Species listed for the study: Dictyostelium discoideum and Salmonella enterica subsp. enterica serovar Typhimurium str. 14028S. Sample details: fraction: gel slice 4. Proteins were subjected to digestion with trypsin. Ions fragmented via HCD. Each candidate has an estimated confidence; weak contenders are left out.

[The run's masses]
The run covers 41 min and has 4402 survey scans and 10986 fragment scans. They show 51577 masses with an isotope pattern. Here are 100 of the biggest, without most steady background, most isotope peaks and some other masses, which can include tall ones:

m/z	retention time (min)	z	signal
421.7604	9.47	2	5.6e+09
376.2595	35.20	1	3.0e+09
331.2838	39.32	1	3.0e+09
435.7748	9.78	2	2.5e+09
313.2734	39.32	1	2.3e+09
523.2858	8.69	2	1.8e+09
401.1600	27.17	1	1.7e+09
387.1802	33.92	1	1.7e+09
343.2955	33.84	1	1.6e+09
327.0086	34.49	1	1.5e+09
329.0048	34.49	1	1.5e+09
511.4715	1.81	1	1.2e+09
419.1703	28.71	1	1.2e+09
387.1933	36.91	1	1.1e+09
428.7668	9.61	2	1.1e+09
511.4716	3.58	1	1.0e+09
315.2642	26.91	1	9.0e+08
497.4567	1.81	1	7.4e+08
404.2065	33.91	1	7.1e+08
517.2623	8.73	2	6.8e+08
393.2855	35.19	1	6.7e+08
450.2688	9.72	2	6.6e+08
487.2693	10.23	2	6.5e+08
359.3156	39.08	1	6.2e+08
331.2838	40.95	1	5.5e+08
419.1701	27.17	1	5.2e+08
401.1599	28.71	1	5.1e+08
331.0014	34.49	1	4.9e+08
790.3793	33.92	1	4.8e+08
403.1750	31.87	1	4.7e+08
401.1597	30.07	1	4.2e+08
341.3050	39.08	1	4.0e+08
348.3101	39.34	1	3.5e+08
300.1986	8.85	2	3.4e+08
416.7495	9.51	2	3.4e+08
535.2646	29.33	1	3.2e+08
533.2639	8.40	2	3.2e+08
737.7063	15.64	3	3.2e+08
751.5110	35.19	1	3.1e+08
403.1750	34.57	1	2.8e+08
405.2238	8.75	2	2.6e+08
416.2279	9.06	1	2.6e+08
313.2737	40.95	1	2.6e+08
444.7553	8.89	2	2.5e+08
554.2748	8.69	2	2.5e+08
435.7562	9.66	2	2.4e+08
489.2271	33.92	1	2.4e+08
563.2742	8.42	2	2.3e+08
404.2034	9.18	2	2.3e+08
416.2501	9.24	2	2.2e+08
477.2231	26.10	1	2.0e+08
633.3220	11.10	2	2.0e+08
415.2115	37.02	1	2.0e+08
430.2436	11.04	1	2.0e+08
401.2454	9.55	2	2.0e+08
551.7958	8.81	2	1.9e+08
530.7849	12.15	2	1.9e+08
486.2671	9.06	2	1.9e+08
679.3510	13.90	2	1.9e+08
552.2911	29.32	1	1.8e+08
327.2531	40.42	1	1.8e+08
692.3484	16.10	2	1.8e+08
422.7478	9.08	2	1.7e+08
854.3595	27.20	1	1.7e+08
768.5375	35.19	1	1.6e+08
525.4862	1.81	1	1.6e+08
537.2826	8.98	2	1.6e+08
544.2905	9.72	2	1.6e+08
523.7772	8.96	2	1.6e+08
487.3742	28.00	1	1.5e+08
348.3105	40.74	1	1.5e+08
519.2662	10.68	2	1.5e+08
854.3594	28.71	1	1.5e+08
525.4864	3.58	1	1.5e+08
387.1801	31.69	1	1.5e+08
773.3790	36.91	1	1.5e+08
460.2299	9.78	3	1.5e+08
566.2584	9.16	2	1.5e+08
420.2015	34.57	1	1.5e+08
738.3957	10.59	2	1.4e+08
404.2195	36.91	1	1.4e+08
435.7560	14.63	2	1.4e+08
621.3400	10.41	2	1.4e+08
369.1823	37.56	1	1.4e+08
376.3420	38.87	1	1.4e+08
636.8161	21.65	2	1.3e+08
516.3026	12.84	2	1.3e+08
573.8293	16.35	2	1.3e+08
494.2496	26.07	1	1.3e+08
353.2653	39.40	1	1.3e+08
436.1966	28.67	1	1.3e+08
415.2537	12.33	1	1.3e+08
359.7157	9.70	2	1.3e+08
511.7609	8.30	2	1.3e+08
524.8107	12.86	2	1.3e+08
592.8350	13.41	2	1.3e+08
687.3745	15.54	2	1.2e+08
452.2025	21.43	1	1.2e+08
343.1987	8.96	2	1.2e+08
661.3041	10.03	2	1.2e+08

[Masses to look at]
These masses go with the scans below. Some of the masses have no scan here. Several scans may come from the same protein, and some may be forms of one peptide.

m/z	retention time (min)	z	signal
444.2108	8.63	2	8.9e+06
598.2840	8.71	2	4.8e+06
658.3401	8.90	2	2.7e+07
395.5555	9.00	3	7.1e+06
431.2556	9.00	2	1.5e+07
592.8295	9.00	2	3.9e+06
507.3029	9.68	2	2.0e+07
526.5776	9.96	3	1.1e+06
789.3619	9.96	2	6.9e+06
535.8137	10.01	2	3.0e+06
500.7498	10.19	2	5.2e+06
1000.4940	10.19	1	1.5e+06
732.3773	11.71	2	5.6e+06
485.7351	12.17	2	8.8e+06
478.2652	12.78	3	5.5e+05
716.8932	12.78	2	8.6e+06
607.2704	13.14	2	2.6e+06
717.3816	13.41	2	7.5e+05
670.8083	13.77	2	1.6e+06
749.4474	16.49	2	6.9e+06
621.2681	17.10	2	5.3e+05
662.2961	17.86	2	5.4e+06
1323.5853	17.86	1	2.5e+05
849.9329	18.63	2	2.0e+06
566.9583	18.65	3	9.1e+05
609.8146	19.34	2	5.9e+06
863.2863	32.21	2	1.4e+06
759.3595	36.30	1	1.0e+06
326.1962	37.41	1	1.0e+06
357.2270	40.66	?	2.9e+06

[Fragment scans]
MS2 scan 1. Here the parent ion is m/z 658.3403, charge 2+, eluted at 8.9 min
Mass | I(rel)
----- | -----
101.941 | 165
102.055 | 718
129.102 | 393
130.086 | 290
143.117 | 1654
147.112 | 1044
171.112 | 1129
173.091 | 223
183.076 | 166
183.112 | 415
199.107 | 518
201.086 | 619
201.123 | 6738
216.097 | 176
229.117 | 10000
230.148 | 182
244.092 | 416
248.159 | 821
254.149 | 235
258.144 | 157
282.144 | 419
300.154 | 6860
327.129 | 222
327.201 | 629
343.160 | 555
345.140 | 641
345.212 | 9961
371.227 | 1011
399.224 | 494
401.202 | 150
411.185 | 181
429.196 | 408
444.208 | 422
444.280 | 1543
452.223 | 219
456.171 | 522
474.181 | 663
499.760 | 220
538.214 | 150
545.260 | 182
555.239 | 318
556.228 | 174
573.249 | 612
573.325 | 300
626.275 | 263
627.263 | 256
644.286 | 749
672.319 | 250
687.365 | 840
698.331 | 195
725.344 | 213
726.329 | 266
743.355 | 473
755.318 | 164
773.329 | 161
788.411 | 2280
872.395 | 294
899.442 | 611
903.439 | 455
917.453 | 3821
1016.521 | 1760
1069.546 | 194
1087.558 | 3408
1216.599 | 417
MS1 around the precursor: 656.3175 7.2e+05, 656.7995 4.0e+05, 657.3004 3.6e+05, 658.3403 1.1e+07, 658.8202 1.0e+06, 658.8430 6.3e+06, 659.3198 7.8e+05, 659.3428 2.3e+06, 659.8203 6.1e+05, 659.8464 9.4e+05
Likeliest peptide: VEAVETNEVPTK
Match probability: 99%
Competing matches: nothing close
Protein: Vesicle-fusing ATPase (nsfA, Q75JI3)
Marked peaks: y1 (147.11), y2 (248.16), y3 (345.21), y4 (444.28), y5 (573.33), y6 (687.37), y7 (788.41), y8 (917.45), y9 (1016.52), y10 (1087.56), y11 (1216.60), b2 (229.12), b3 (300.15), b4 (399.22), b7 (743.36), b8 (872.40), y1-H2O (129.10), y1-NH3 (130.09), y2-H2O (230.15), y3-H2O (327.20), y8-H2O (899.44), y9-H2O++ (499.76), y10-H2O (1069.55), b3-H2O (282.14), b7-H2O (725.34), b7-NH3 (726.33), a2 (201.12), a4 (371.23), AV-CO internal (143.12), AV internal (171.11), EA-CO internal (173.09), EA-H2O internal (183.08), PT internal (199.11), EA internal (201.09), TN internal (216.10), NE internal (244.09), ETN-H2O internal (327.13), NEV internal (343.16), ETN internal (345.14), AVET internal (401.20), EAVE internal (429.20), VETN internal (444.21), ETNE internal (474.18), imm E (102.06)

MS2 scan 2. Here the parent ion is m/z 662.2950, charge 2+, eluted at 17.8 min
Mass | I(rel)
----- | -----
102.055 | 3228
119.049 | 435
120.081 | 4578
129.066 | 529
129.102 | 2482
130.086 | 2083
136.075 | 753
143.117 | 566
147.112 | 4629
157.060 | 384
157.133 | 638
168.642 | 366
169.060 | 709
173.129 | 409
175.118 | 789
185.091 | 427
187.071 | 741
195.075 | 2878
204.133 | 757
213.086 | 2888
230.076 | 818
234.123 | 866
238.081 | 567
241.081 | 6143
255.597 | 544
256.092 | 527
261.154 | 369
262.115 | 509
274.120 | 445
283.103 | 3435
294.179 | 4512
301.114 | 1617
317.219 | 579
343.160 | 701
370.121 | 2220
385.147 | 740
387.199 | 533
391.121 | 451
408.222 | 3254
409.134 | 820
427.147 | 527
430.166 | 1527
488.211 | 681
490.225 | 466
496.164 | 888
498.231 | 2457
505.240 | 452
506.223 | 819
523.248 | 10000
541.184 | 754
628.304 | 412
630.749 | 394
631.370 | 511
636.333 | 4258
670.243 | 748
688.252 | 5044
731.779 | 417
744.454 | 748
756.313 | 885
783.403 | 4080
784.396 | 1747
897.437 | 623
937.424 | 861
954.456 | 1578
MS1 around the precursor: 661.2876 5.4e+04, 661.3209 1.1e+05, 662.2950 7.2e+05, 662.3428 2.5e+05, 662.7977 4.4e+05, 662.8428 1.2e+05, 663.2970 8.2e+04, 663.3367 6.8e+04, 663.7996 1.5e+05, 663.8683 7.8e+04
Likeliest peptide: (-17.03)-QEEGNFIDNFK
Match probability: 99%
Competing matches: nothing close
Protein: Vesicle-fusing ATPase (nsfA, Q75JI3)
Marked peaks: y1 (147.11), y2 (294.18), y3 (408.22), y4 (523.25), y5 (636.33), y6 (783.40), y7 (897.44), y8 (954.46), b2 (241.08), b3 (370.12), b4 (427.15), b5 (541.18), b6 (688.25), y1-H2O (129.10), y1-NH3 (130.09), y4-H2O (505.24), y4-NH3 (506.22), y8-NH3 (937.42), b4-H2O (409.13), b6-H2O (670.24), a2 (213.09), EG-H2O internal (169.06), EG internal (187.07), DN internal (230.08), NF-CO internal (234.12), NF internal (262.12), EGN-H2O internal (283.10), EGN internal (301.11), IDN internal (343.16), NFID internal (490.23), imm E (102.06), imm F (120.08)

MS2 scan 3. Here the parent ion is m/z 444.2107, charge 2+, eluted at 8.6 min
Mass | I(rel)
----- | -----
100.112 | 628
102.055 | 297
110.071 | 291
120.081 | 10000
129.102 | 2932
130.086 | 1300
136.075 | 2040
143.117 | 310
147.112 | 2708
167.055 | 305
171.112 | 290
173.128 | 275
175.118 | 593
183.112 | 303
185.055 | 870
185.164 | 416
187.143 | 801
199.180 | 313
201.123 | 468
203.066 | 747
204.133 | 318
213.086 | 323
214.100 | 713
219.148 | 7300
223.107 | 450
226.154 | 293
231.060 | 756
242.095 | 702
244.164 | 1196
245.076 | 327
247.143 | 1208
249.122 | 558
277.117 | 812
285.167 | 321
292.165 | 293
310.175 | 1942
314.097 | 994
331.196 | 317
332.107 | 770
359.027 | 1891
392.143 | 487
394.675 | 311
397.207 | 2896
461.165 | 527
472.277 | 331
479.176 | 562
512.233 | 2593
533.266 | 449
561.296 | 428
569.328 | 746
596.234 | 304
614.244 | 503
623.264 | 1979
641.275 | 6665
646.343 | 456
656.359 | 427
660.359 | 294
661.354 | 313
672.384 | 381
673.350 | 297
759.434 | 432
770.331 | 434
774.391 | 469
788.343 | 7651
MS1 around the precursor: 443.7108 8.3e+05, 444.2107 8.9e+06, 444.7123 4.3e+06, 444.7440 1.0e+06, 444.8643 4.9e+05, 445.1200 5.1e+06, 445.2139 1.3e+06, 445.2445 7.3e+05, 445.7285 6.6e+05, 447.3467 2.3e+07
Likeliest peptide: VFEDSYK
Match probability: 99%
Competing matches: nothing close
Protein: Vesicle-fusing ATPase (nsfA, Q75JI3)
Marked peaks: y1 (147.11), y2 (310.18), y3 (397.21), y4 (512.23), y5 (641.28), y6 (788.34), y6++ (394.68), b2 (247.14), y1-H2O (129.10), y1-NH3 (130.09), y2-H2O (292.17), y5-H2O (623.26), y6-H2O (770.33), a2 (219.15), DS-H2O internal (185.06), DS internal (203.07), ED internal (245.08), FE-CO internal (249.12), FE internal (277.12), EDS-H2O internal (314.10), EDS internal (332.11), FED internal (392.14), FEDS internal (479.18), imm E (102.06), imm F (120.08), imm Y (136.08)

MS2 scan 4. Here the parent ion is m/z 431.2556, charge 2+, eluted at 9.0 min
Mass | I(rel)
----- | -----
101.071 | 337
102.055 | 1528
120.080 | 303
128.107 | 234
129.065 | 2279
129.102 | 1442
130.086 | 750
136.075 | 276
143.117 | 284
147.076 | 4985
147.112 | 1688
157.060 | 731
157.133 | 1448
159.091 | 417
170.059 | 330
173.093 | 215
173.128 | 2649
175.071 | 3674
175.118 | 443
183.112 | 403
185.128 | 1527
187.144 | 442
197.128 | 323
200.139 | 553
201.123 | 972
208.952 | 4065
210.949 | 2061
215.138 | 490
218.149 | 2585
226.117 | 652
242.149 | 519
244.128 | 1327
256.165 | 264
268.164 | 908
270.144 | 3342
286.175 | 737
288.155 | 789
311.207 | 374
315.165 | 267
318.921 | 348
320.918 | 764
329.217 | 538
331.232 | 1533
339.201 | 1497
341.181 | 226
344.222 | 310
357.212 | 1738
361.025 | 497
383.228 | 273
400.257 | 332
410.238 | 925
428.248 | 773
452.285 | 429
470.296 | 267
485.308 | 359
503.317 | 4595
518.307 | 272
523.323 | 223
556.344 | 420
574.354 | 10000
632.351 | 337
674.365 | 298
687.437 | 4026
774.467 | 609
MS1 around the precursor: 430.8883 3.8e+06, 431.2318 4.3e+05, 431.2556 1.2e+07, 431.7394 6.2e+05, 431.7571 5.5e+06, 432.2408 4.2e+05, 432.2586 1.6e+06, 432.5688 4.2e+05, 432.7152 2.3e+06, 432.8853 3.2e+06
Likeliest peptide: SSLAATLAK
Match probability: 99%
Competing matches: nothing close
Protein: Vesicle-fusing ATPase (nsfA, Q75JI3)
Marked peaks: y1 (147.11), y2 (218.15), y3 (331.23), y5 (503.32), y6 (574.35), y7 (687.44), y7++ (344.22), y8 (774.47), b2 (175.07), b3 (288.16), y1-H2O (129.10), y1-NH3 (130.09), y2-H2O (200.14), y2-NH3 (201.12), y5-H2O (485.31), y6-H2O (556.34), b2-H2O (157.06), b3-H2O (270.14), b4-H2O (341.18), a2 (147.08), LA-CO internal (157.13), AT internal (173.09), LA internal (185.13), TL-CO internal (187.14), TL-H2O internal (197.13), TL internal (215.14), AAT-H2O internal (226.12), AAT internal (244.13), LAA internal (256.17), ATL-H2O internal (268.16), ATL internal (286.18), LAAT internal (357.21)

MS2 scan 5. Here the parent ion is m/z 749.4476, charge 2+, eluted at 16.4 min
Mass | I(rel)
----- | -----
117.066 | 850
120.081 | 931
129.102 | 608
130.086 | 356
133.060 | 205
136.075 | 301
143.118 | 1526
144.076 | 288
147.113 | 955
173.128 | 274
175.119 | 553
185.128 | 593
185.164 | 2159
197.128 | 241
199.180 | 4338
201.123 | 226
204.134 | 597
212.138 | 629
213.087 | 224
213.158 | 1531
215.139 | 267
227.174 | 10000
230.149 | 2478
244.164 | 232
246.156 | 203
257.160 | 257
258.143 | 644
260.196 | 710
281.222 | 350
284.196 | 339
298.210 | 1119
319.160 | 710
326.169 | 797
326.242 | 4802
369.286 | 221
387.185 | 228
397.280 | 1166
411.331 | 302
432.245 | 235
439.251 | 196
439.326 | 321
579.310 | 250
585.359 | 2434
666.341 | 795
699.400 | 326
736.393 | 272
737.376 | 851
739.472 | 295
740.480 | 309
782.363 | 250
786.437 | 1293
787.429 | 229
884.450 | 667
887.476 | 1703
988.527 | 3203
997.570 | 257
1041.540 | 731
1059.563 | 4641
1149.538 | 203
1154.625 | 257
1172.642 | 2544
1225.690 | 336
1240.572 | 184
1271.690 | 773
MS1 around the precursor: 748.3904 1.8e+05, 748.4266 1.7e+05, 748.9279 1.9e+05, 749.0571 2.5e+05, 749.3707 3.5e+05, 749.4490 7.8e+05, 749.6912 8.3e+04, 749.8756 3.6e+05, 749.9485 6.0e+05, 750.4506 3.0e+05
Likeliest peptide: LLVIATTSNPDILK
Match probability: 99%
Competing matches: nothing close
Protein: Vesicle-fusing ATPase (nsfA, Q75JI3)
Marked peaks: y1 (147.11), y2 (260.20), y5 (585.36), y6 (699.40), y7 (786.44), y8 (887.48), y9 (988.53), y10 (1059.56), y11 (1172.64), b2 (227.17), b3 (326.24), b4 (439.33), y1-H2O (129.10), y1-NH3 (130.09), a2 (199.18), a4 (411.33), IA internal (185.13), LV-CO internal (185.16), PD internal (213.09), LV internal (213.16), VIA internal (284.20), PDI internal (326.17), LVIA internal (397.28), PDIL internal (439.25)

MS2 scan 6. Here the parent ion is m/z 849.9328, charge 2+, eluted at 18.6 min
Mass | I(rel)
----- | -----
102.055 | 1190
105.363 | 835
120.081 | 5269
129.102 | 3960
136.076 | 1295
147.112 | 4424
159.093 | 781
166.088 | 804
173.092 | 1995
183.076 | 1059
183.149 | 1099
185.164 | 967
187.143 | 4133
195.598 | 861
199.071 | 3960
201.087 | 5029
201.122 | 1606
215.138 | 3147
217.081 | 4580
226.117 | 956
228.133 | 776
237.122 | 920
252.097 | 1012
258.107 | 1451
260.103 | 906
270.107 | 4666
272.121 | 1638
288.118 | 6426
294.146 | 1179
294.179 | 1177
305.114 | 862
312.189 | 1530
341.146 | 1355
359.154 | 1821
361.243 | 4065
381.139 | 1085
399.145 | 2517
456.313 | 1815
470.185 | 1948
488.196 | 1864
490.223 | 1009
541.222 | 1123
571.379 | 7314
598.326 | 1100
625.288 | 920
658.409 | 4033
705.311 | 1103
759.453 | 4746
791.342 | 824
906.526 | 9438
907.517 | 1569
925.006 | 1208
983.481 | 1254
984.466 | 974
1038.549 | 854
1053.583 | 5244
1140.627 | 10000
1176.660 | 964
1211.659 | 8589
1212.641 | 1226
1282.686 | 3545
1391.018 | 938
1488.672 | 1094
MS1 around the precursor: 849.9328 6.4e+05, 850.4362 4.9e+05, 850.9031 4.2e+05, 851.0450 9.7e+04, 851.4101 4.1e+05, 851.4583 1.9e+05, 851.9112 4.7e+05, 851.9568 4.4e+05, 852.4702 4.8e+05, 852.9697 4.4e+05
Likeliest peptide: EASEAASFFTSPITIK
Match probability: 99%
Competing matches: nothing close
Protein: Vesicle-fusing ATPase (nsfA, Q75JI3)
Marked peaks: y1 (147.11), y3 (361.24), y5 (571.38), y6 (658.41), y7 (759.45), y8 (906.53), y9 (1053.58), y10 (1140.63), y11 (1211.66), y12 (1282.69), b2 (201.09), b3 (288.12), b5 (488.20), y1-H2O (129.10), y4-H2O (456.31), b2-H2O (183.08), b3-H2O (270.11), b4-H2O (399.15), b5-H2O (470.19), b6-H2O (541.22), a1 (102.06), a2 (173.09), IT-CO internal (187.14), SE-H2O internal (199.07), IT internal (215.14), SE internal (217.08), EAA internal (272.12), PIT-H2O internal (294.18), PIT internal (312.19), ASEA internal (359.15), imm F (120.08)

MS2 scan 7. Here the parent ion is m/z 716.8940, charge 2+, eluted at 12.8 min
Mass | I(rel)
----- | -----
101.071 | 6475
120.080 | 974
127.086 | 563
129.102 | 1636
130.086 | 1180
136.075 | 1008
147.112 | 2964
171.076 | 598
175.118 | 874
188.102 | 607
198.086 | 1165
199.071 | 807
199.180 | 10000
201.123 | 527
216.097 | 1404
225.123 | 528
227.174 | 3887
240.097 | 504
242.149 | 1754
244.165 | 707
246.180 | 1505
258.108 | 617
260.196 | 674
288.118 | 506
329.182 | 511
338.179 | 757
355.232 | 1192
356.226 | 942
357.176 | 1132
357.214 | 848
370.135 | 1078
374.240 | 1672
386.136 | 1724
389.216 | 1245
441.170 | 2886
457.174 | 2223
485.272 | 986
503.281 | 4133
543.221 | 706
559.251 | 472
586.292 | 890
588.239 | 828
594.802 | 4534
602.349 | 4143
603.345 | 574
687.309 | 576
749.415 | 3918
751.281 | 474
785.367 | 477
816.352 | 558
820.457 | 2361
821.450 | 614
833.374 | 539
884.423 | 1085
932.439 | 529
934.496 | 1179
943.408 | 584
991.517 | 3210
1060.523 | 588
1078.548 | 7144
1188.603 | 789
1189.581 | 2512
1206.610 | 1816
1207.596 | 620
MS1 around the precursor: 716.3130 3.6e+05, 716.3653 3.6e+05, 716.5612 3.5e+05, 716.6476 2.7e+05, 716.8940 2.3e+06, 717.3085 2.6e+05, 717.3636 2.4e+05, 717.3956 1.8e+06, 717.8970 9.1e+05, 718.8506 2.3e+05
Likeliest peptide: LLQSGNAFVEQVK
Match probability: 99%
Competing matches: nothing close
Protein: Vesicle-fusing ATPase (nsfA, Q75JI3)
Marked peaks: y1 (147.11), y2 (246.18), y3 (374.24), y4 (503.28), y5 (602.35), y6 (749.42), y7 (820.46), y8 (934.50), y9 (991.52), y10 (1078.55), y11 (1206.61), b2 (227.17), b3 (355.23), y1-H2O (129.10), y1-NH3 (130.09), y3-H2O (356.23), y3-NH3 (357.21), y4-H2O (485.27), y11-H2O (1188.60), y11-NH3 (1189.58), y11-H2O++ (594.80), a2 (199.18), QS-CO internal (188.10), QS-H2O internal (198.09), QS internal (216.10), EQ-H2O internal (240.10), LQ internal (242.15), EQ internal (258.11), LQS internal (329.18), VEQ internal (357.18), imm Q (101.07), imm F (120.08)

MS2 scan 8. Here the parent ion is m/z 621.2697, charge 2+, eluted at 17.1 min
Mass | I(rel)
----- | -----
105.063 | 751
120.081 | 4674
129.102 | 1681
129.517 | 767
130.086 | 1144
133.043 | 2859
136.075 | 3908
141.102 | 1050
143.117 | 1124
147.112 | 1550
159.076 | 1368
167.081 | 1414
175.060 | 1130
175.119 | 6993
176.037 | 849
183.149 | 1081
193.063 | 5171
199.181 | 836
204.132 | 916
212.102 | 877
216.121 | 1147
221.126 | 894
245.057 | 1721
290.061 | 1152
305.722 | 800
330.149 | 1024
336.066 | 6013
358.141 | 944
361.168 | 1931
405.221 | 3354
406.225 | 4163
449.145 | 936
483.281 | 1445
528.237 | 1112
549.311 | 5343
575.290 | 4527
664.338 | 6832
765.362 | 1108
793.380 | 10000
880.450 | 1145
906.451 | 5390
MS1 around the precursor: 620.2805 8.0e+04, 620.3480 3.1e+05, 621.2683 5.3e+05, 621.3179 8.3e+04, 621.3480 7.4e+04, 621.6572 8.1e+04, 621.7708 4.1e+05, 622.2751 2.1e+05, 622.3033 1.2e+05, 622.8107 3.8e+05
Likeliest peptide: (+27.99)-M(+15.99)C(+57.02)LEDFNIR
Match probability: 90%
Competing matches: nothing close
Protein: Vesicle-fusing ATPase (nsfA, Q75JI3)
Marked peaks: y1 (175.12), y4 (549.31), y5 (664.34), y6 (793.38), b1 (176.04), b2 (336.07), b3 (449.15), imm F (120.08), imm C(cam) (133.04)

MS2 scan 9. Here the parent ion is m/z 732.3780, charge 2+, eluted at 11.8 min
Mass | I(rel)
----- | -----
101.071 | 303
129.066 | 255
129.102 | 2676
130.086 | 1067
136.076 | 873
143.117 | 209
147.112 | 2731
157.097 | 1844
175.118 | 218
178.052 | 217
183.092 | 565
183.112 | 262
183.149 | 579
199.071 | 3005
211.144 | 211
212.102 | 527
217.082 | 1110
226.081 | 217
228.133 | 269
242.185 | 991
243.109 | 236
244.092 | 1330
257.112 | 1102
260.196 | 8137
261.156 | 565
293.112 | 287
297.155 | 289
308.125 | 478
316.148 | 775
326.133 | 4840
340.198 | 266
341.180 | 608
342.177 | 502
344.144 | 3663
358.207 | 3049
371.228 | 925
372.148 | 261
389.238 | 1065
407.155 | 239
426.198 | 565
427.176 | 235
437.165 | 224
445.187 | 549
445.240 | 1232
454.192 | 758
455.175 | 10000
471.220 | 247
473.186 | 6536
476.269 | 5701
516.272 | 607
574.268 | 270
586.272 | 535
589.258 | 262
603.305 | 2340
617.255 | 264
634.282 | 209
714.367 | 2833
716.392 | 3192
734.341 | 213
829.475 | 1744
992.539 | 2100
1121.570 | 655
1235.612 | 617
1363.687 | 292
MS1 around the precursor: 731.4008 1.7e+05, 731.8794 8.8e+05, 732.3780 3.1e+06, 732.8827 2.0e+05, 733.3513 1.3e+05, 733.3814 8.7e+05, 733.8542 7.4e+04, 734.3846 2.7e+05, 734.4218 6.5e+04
Likeliest peptide: VGANEYILSASPNK with an M+1 precursor
Match probability: 90%
Competing matches: nothing close
Protein: Vesicle-fusing ATPase (nsfA, Q75JI3)
Marked peaks: y1 (147.11), y2 (261.16), y3 (358.21), y4 (445.24), y5 (516.27), y6 (603.31), y7 (716.39), y8 (829.48), y9 (992.54), y10 (1121.57), y11 (1235.61), y13 (1363.69), b2 (157.10), b3 (228.13), b4 (342.18), b5 (471.22), b6 (634.28), y1-NH3 (130.09), y3-H2O (340.20), y3-NH3 (341.18), b5-NH3 (454.19), b6-NH3 (617.26), a2 (129.10), GAN internal (243.11), GANE internal (372.15), NEY internal (407.16), imm Y (136.08)

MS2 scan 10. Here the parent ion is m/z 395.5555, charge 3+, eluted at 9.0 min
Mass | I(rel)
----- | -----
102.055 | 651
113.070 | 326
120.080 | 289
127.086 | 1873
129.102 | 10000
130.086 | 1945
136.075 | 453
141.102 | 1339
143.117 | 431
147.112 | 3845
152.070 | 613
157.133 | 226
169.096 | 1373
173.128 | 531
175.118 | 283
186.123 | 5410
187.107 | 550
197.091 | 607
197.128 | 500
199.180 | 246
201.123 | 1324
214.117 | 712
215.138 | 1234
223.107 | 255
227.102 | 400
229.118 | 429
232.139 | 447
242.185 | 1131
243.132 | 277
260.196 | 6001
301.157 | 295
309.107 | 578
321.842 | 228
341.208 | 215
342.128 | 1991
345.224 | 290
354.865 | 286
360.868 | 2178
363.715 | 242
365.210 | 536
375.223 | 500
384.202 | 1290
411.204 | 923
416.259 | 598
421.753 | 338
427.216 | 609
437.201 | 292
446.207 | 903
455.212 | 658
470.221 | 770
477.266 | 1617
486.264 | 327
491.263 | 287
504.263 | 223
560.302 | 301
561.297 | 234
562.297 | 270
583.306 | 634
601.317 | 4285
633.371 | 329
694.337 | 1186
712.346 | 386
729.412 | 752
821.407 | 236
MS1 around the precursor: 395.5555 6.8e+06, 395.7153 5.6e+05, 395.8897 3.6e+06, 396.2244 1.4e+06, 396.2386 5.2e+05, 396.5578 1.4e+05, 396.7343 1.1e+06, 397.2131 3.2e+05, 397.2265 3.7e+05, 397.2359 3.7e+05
Likeliest peptide: NVEIKPEDIK
Match probability: 99%
Competing matches: nothing close
Protein: Vesicle-fusing ATPase (nsfA, Q75JI3)
Marked peaks: y1 (147.11), y2 (260.20), y3 (375.22), y4 (504.26), y5 (601.32), y6 (729.41), y6++ (365.21), y7++ (421.75), b2 (214.12), y1-H2O (129.10), y1-NH3 (130.09), y2-H2O (242.19), y5-H2O (583.31), y8-H2O++ (477.27), b2-NH3 (197.09), a2 (186.12), VE-CO internal (201.12), EI-CO internal (215.14), PE internal (227.10), VE internal (229.12), EI internal (243.13), PED internal (342.13), PEDI internal (455.21), KPED internal (470.22), imm E (102.06)

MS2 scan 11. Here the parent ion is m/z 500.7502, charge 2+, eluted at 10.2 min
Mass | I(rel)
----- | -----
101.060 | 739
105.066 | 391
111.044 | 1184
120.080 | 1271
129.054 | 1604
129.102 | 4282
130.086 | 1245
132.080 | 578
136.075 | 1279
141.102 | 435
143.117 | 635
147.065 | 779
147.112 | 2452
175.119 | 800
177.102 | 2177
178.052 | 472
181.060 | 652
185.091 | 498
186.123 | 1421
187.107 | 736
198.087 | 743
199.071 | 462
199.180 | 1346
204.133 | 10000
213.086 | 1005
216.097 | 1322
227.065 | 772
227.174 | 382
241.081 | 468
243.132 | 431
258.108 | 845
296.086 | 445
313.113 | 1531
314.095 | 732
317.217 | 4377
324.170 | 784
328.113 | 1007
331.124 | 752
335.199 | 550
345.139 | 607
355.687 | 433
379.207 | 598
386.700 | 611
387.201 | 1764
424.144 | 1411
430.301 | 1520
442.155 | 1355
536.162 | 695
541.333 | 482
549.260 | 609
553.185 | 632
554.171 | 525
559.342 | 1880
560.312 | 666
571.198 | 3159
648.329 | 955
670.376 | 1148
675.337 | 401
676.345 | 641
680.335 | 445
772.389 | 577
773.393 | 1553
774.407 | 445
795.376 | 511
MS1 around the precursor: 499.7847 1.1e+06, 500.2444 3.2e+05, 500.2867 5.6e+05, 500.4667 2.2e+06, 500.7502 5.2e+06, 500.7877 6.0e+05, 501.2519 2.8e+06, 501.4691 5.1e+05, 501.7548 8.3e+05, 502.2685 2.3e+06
Likeliest peptide: (-17.03)-QDSQEIIGK
Match probability: 99%
Competing matches: nothing close
Protein: Vesicle-fusing ATPase (nsfA, Q75JI3)
Marked peaks: y1 (147.11), y2 (204.13), y3 (317.22), y4 (430.30), y5 (559.34), b2 (227.07), b3 (314.10), b4 (442.16), b5 (571.20), y1-H2O (129.10), y1-NH3 (130.09), y2-H2O (186.12), y2-NH3 (187.11), y5-H2O (541.33), y6-NH3 (670.38), y6-H2O++ (335.20), y7-NH3++ (379.21), b3-H2O (296.09), b4-H2O (424.14), b5-H2O (553.19), b5-NH3 (554.17), a2 (199.07), SQ-H2O internal (198.09), II-CO internal (199.18), SQ internal (216.10), II internal (227.17), EI internal (243.13), QE internal (258.11), DSQ-H2O internal (313.11), DSQ internal (331.12), SQE internal (345.14)

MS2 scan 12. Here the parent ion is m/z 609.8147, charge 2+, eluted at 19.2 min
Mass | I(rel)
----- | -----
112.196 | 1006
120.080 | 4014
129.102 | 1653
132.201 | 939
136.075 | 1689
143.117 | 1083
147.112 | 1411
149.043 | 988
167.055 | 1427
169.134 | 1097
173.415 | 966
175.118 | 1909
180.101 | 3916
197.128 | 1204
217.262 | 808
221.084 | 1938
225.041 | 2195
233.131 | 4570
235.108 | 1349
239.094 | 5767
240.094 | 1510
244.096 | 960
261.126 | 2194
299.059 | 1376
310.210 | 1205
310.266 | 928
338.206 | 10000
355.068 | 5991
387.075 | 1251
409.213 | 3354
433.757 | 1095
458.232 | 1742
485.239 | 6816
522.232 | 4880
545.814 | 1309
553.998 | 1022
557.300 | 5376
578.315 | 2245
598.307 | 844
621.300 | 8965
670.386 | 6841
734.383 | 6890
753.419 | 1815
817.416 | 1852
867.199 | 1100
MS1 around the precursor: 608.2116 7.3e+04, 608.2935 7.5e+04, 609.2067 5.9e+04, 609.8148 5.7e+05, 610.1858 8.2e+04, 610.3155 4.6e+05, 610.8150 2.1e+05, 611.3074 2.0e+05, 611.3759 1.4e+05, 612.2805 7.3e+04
Likeliest peptide: (-17.03)-QIIM(+15.99)IVEM(+15.99)AR
Match probability: 99%
Competing matches: nothing close
Protein: Vesicle-fusing ATPase (nsfA, Q75JI3)
Marked peaks: y1 (175.12), y4 (522.23), y5 (621.30), y6 (734.38), b3 (338.21), b4 (485.24), y4-CH4SO (458.23), y5-CH4SO (557.30), y6-CH4SO (670.39), y7-CH4SO (817.42), a2 (197.13), a3 (310.21)

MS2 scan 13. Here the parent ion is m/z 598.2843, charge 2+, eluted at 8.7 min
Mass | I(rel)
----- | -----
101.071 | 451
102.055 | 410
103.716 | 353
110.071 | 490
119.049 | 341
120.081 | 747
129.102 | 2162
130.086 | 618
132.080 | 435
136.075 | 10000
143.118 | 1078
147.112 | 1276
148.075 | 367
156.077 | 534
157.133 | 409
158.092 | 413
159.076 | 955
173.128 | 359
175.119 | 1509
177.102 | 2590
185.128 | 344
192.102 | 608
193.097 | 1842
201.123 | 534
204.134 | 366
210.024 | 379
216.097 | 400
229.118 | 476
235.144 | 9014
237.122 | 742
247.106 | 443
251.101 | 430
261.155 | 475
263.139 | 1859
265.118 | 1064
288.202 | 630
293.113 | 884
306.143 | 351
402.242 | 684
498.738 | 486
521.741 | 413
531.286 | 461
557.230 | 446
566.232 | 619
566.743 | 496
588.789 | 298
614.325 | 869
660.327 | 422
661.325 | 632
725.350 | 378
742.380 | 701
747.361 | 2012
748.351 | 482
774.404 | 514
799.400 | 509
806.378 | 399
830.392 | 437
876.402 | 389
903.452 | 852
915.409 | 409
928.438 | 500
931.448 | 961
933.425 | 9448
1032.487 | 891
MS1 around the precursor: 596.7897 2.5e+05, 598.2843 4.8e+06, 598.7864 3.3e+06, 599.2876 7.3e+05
Likeliest peptide: YVGQ(+0.98)SEENIR
Match probability: 99%
Competing matches: nothing close
Protein: Vesicle-fusing ATPase (nsfA, Q75JI3)
Marked peaks: y1 (175.12), y2 (288.20), y3 (402.24), y4 (531.29), y5 (660.33), y6 (747.36), y7 (876.40), y8 (933.43), y9 (1032.49), b2 (263.14), y1-NH3 (158.09), y8-H2O (915.41), a2 (235.14), imm E (102.06), imm Y (136.08)

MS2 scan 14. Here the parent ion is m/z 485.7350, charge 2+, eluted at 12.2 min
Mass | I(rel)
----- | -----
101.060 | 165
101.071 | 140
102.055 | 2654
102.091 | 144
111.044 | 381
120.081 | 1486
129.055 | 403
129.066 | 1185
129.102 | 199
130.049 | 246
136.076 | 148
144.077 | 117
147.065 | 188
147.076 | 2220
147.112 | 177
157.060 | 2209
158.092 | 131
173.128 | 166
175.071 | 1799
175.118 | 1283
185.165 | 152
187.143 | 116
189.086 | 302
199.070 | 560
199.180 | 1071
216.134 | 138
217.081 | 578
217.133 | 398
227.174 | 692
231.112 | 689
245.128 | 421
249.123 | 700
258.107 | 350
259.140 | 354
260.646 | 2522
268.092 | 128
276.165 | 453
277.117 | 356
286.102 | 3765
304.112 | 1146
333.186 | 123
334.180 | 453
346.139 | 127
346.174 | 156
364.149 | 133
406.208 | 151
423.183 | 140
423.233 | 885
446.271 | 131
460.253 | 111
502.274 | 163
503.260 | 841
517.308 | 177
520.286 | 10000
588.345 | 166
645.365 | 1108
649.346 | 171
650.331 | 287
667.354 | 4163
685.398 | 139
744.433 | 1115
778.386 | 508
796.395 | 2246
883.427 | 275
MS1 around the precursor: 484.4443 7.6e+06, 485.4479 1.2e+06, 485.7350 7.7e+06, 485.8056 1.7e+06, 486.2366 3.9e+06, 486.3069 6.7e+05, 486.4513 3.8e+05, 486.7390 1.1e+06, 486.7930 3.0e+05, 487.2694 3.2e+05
Likeliest peptide: SSEFPFTR
Match probability: 99%
Competing matches: nothing close
Protein: Vesicle-fusing ATPase (nsfA, Q75JI3)
Marked peaks: y1 (175.12), y2 (276.17), y3 (423.23), y4 (520.29), y4++ (260.65), y5 (667.35), y5++ (334.18), y6 (796.40), y7 (883.43), b2 (175.07), b3 (304.11), y1-NH3 (158.09), y2-NH3 (259.14), y3-NH3 (406.21), y4-H2O (502.27), y4-NH3 (503.26), y5-H2O (649.35), y5-NH3 (650.33), y6-H2O (778.39), b2-H2O (157.06), b3-H2O (286.10), a2 (147.08), SE-CO internal (189.09), SE-H2O internal (199.07), SE internal (217.08), FP-CO internal (217.13), FT-H2O internal (231.11), FP internal (245.13), FT internal (249.12), EF internal (277.12), SEF-H2O internal (346.14), PFT internal (346.17), SEF internal (364.15), imm E (102.06), imm F (120.08)
Likely interfering peptide: LLVGAALGTR [z=2] - b2 (227.17), y3 (333.19), y4 (446.27), y5 (517.31), y6 (588.35), y7 (645.37), y8 (744.43)

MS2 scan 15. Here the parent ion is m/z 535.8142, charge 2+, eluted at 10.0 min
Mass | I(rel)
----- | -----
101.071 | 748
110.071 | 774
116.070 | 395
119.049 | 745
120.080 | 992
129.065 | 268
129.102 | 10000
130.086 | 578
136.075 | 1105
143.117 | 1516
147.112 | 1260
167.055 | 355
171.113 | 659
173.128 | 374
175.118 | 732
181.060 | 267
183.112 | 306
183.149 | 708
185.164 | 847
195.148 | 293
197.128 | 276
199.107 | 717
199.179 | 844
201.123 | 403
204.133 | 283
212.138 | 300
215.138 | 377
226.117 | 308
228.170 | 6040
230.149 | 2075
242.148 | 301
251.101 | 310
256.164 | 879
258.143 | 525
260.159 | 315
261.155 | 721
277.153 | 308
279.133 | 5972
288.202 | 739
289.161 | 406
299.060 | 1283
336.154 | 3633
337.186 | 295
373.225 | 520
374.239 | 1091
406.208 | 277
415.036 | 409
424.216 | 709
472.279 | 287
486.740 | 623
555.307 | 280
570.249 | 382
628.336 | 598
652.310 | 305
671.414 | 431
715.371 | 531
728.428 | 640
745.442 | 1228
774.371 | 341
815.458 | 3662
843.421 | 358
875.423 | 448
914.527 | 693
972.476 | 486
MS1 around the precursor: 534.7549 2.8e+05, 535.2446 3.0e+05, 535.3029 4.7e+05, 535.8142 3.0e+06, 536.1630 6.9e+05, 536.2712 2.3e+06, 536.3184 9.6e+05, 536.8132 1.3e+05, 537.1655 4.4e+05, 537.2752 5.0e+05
Likeliest peptide: (+57.02)-VVSGPSILNK
Match probability: 90%
Competing matches: nothing close
Protein: Vesicle-fusing ATPase (nsfA, Q75JI3)
Marked peaks: y1 (147.11), y2 (261.16), y3 (374.24), y7 (728.43), y8 (815.46), y9 (914.53), b2 (256.16), y1-NH3 (130.09), a1 (129.10), a2 (228.17), SI-CO internal (173.13), SI-H2O internal (183.11), SI internal (201.12)

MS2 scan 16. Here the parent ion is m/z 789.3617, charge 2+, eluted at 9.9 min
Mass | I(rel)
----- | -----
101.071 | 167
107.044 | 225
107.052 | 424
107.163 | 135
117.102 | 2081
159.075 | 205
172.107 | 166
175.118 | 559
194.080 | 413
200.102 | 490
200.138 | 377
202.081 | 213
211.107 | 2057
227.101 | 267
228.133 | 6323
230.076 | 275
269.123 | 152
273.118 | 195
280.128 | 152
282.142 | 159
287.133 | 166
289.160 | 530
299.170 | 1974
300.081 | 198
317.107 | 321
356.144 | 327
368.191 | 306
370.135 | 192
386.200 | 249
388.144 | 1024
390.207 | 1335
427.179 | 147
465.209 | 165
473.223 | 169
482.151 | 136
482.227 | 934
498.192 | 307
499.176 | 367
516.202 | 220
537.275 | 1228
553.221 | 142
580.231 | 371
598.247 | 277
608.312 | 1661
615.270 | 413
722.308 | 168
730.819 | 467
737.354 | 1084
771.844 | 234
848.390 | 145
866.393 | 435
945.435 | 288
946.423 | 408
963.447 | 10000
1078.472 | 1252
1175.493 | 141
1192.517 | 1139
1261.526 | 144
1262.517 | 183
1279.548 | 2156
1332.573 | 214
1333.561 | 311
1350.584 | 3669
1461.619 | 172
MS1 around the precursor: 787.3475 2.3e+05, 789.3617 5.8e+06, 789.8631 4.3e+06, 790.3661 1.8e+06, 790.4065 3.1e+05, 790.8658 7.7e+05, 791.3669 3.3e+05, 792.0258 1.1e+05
Likeliest peptide: VQASNDPEEAFTNR
Match probability: 99%
Competing matches: nothing close
Protein: Vesicle-fusing ATPase (nsfA, Q75JI3)
Marked peaks: y1 (175.12), y2 (289.16), y3 (390.21), y4 (537.28), y5 (608.31), y6 (737.35), y7 (866.39), y8 (963.45), y8++ (482.23), y9 (1078.47), y10 (1192.52), y11 (1279.55), y12 (1350.58), b2 (228.13), b3 (299.17), b4 (386.20), b6 (615.27), y7-H2O (848.39), y8-H2O (945.44), y8-NH3 (946.42), y8-H2O++ (473.22), y10-NH3 (1175.49), y11-H2O (1261.53), y11-NH3 (1262.52), y12-H2O (1332.57), y12-NH3 (1333.56), y13-NH3 (1461.62), y13-H2O++ (730.82), b2-NH3 (211.11), b3-NH3 (282.14), b4-H2O (368.19), b6-NH3 (598.25), a2 (200.14), AS internal (159.08), QA-CO internal (172.11), QA internal (200.10), SN internal (202.08), PE internal (227.10), ND internal (230.08), QAS-H2O internal (269.12), ASN internal (273.12), QAS internal (287.13), SND internal (317.11), PEE internal (356.14), ASND internal (388.14), PEEA internal (427.18), imm Q (101.07)

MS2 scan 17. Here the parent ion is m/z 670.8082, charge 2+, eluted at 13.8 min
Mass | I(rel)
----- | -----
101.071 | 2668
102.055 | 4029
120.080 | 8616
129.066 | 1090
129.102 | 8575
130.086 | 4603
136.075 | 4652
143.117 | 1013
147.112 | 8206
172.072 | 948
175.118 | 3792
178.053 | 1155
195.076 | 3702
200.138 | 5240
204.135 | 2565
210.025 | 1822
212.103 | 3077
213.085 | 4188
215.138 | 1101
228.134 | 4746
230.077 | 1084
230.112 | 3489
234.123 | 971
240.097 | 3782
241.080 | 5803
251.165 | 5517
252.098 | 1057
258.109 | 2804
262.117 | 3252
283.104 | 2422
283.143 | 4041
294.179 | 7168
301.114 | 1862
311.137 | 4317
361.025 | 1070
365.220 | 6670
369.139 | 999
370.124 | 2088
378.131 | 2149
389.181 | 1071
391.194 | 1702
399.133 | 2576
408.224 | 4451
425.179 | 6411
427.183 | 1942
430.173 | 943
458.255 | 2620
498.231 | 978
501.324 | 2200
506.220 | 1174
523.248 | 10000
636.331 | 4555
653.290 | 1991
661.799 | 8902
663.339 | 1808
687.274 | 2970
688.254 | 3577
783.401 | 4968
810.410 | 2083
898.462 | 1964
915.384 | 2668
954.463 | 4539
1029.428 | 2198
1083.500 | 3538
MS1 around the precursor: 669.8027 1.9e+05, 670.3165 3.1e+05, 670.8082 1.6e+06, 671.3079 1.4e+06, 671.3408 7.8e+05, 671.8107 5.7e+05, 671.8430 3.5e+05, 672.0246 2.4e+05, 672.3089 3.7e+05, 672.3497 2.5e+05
Relative to scan 2, this peptide measures about 17.03 Da heavier. The peaks in common include that scan's y1, y2, y3, y4, y5, y6 and y8. Shifted by that mass: scan 2's b2 to 258.11.
Likeliest peptide: QEEGNFIDNFK
Match probability: 99%
Competing matches: nothing close
Protein: Vesicle-fusing ATPase (nsfA, Q75JI3)
Marked peaks: y1 (147.11), y2 (294.18), y3 (408.22), y4 (523.25), y5 (636.33), y6 (783.40), y8 (954.46), y9 (1083.50), b2 (258.11), y1-H2O (129.10), y1-NH3 (130.09), y3-NH3 (391.19), y4-NH3 (506.22), b2-H2O (240.10), b2-NH3 (241.08), b3-H2O (369.14), b3-NH3 (370.12), b6-H2O (687.27), b6-NH3 (688.25), b8-H2O (915.38), b9-H2O (1029.43), a1 (101.07), a2 (230.11), prec-H2O++ (661.80), GN internal (172.07), DN internal (230.08), NF-CO internal (234.12), NF internal (262.12), EGN-H2O internal (283.10), EGN internal (301.11), imm E (102.06), imm F (120.08)

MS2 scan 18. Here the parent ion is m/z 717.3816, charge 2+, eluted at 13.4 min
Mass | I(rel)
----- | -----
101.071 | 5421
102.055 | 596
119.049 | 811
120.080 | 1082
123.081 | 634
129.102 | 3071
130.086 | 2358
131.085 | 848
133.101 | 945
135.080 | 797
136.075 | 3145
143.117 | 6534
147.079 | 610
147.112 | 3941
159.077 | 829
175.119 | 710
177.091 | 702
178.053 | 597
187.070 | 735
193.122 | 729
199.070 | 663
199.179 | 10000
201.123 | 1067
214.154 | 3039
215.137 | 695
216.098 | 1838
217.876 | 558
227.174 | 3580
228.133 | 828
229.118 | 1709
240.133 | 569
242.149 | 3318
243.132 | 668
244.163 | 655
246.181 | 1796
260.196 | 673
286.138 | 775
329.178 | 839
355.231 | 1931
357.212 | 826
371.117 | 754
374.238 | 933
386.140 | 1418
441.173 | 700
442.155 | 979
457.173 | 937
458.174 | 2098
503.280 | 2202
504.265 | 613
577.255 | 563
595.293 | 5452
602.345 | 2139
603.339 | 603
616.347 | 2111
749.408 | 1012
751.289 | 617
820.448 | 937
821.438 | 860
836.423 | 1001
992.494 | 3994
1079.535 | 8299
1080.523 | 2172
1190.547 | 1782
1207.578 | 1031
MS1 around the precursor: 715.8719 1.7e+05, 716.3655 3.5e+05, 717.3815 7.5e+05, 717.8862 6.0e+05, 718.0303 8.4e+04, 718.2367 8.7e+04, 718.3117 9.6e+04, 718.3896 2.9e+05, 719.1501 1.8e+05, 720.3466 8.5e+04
Relative to scan 7, this peptide measures about 0.98 Da heavier. Recurring here: that scan's b3, y1, y2, y3, y4, y5, y6 and y7. Shifted by that mass: that scan's y9 to 992.49, y10 to 1079.54, y11 to 1207.58.
Likeliest peptide: LLQSGN(+0.98)AFVEQVK
Match probability: 95%
Competing matches: nothing close
Protein: Vesicle-fusing ATPase (nsfA, Q75JI3)
Marked peaks: y1 (147.11), y2 (246.18), y3 (374.24), y4 (503.28), y5 (602.35), y6 (749.41), y7 (820.45), y9 (992.49), y10 (1079.54), y11 (1207.58), b2 (227.17), b3 (355.23), y1-H2O (129.10), y1-NH3 (130.09), y3-NH3 (357.21), y11-NH3 (1190.55), y11-H2O++ (595.29), a2 (199.18), N(+0.98)A-CO internal (159.08), N(+0.98)A internal (187.07), VE-CO internal (201.12), LQ-CO internal (214.15), QS internal (216.10), QV internal (228.13), VE internal (229.12), LQ internal (242.15), LQS internal (329.18), imm Q (101.07), imm E (102.06), imm F (120.08)

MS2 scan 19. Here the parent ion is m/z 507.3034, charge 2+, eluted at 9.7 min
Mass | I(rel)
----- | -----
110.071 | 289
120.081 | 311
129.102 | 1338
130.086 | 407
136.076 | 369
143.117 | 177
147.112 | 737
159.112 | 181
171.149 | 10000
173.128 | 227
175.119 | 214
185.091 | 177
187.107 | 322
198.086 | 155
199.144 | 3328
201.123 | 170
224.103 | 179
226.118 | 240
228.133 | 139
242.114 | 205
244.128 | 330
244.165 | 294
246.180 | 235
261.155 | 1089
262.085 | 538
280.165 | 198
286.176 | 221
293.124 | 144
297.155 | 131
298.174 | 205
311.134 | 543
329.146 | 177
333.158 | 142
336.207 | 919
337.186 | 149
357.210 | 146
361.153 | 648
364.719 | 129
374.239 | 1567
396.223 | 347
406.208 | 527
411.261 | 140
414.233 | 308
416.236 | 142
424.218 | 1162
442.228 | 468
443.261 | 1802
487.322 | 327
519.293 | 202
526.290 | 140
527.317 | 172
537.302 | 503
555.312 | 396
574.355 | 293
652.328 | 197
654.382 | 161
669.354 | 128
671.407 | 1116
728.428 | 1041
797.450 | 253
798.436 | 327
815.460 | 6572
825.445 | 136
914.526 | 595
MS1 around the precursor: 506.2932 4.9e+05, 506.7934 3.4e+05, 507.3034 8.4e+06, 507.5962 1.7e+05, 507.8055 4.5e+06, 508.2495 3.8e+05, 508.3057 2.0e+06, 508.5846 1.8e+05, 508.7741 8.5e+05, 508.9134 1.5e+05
Against scan 15, this peptide measures about 57.02 Da lighter. Shared peaks include that scan's y1, y2, y3, y7, y8 and y9. Moved by the same mass: scan 15's b2 to 199.14.
Likeliest peptide: VVSGPSILNK
Match probability: 99%
Competing matches: nothing close
Protein: Vesicle-fusing ATPase (nsfA, Q75JI3)
Marked peaks: y1 (147.11), y2 (261.16), y3 (374.24), y4 (487.32), y5 (574.36), y6 (671.41), y6++ (336.21), y7 (728.43), y7++ (364.72), y8 (815.46), y9 (914.53), b2 (199.14), b3 (286.18), y1-H2O (129.10), y1-NH3 (130.09), y2-NH3 (244.13), y3-NH3 (357.21), y6-NH3 (654.38), y8-H2O (797.45), y8-NH3 (798.44), a2 (171.15), VS-CO internal (159.11), SI-CO internal (173.13), PS internal (185.09), VS internal (187.11), SI internal (201.12), SGP-H2O internal (224.10), LN internal (228.13), SGP internal (242.11), PSI-H2O internal (280.17), PSI internal (298.17), SGPS internal (329.15), PSIL internal (411.26)

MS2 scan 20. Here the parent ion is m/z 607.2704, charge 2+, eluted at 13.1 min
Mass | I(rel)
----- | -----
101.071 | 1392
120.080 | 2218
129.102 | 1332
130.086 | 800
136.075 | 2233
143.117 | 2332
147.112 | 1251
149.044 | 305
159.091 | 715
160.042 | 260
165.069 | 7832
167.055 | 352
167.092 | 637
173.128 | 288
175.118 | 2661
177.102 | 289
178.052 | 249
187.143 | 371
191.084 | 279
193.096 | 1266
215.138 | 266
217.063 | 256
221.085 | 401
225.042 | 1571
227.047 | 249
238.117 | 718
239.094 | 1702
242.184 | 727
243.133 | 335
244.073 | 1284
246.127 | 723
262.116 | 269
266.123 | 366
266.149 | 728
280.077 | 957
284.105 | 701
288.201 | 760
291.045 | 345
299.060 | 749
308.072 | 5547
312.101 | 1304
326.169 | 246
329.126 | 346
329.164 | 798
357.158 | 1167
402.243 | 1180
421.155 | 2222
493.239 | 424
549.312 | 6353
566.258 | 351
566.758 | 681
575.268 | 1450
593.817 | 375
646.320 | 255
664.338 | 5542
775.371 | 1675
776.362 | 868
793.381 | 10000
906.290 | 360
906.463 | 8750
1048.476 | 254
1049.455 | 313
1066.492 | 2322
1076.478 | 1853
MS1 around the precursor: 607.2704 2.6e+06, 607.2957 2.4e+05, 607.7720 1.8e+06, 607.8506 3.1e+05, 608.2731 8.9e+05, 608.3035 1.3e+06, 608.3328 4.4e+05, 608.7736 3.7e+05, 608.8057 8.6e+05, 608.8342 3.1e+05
Relative to scan 8, this peptide measures about 28.00 Da lighter. Shared peaks include that scan's y1, y4, y5 and y6. Moved by the same mass: scan 8's b2 to 308.07, b3 to 421.16.
Likeliest peptide: M(+15.99)C(+57.02)LEDFNIR
Match probability: 99%
Competing matches: nothing close
Protein: Vesicle-fusing ATPase (nsfA, Q75JI3)
Marked peaks: y1 (175.12), y2 (288.20), y3 (402.24), y4 (549.31), y5 (664.34), y6 (793.38), y7 (906.46), y8 (1066.49), b2 (308.07), b3 (421.16), y6-H2O (775.37), y8-H2O (1048.48), b2-CH4SO (244.07), b3-CH4SO (357.16), a2 (280.08), prec-CH4SO++ (575.27), LE-CO internal (215.14), LE internal (243.13), FN internal (262.12), imm F (120.08)

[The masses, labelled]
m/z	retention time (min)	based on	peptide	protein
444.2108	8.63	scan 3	VFEDSYK	nsfA
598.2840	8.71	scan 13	YVGQ(+0.98)SEENIR	nsfA
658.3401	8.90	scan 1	VEAVETNEVPTK	nsfA
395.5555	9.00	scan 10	NVEIKPEDIK	nsfA
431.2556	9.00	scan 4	SSLAATLAK	nsfA
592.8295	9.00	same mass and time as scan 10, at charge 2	NVEIKPEDIK	nsfA
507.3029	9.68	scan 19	VVSGPSILNK	nsfA
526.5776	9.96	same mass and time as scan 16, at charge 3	VQASNDPEEAFTNR	nsfA
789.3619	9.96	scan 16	VQASNDPEEAFTNR	nsfA
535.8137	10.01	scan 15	(+57.02)-VVSGPSILNK	nsfA
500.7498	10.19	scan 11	(-17.03)-QDSQEIIGK	nsfA
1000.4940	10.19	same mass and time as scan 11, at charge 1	(-17.03)-QDSQEIIGK	nsfA
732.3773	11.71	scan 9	VGANEYILSASPNK with an M+1 precursor	nsfA
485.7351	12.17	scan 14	SSEFPFTR	nsfA
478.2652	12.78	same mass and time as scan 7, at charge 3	LLQSGNAFVEQVK	nsfA
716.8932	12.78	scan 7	LLQSGNAFVEQVK	nsfA
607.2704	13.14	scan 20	M(+15.99)C(+57.02)LEDFNIR	nsfA
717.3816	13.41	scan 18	LLQSGN(+0.98)AFVEQVK	nsfA
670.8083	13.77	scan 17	QEEGNFIDNFK	nsfA
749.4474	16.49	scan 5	LLVIATTSNPDILK	nsfA
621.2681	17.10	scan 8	(+27.99)-M(+15.99)C(+57.02)LEDFNIR	nsfA
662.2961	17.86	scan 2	(-17.03)-QEEGNFIDNFK	nsfA
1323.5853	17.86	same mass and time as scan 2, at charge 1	(-17.03)-QEEGNFIDNFK	nsfA
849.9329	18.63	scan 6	EASEAASFFTSPITIK	nsfA
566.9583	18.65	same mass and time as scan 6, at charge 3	EASEAASFFTSPITIK	nsfA
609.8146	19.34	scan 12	(-17.03)-QIIM(+15.99)IVEM(+15.99)AR	nsfA
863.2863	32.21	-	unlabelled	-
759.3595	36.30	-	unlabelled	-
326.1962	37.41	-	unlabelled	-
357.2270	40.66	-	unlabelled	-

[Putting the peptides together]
- Scans 1, 2, 3, 4, 5, 6, 7, 8, 9, 10, 11, 12, 13, 14, 15, 16, 17, 18, 19 and 20: 16 peptides of Vesicle-fusing ATPase (nsfA, Q75JI3). These scans cover residues 15-28, 59-72, 128-136, 165-176, 288-307, 468-477, 519-531, 552-568, 590-596, 642-655 and 691-736 of its 738 residues.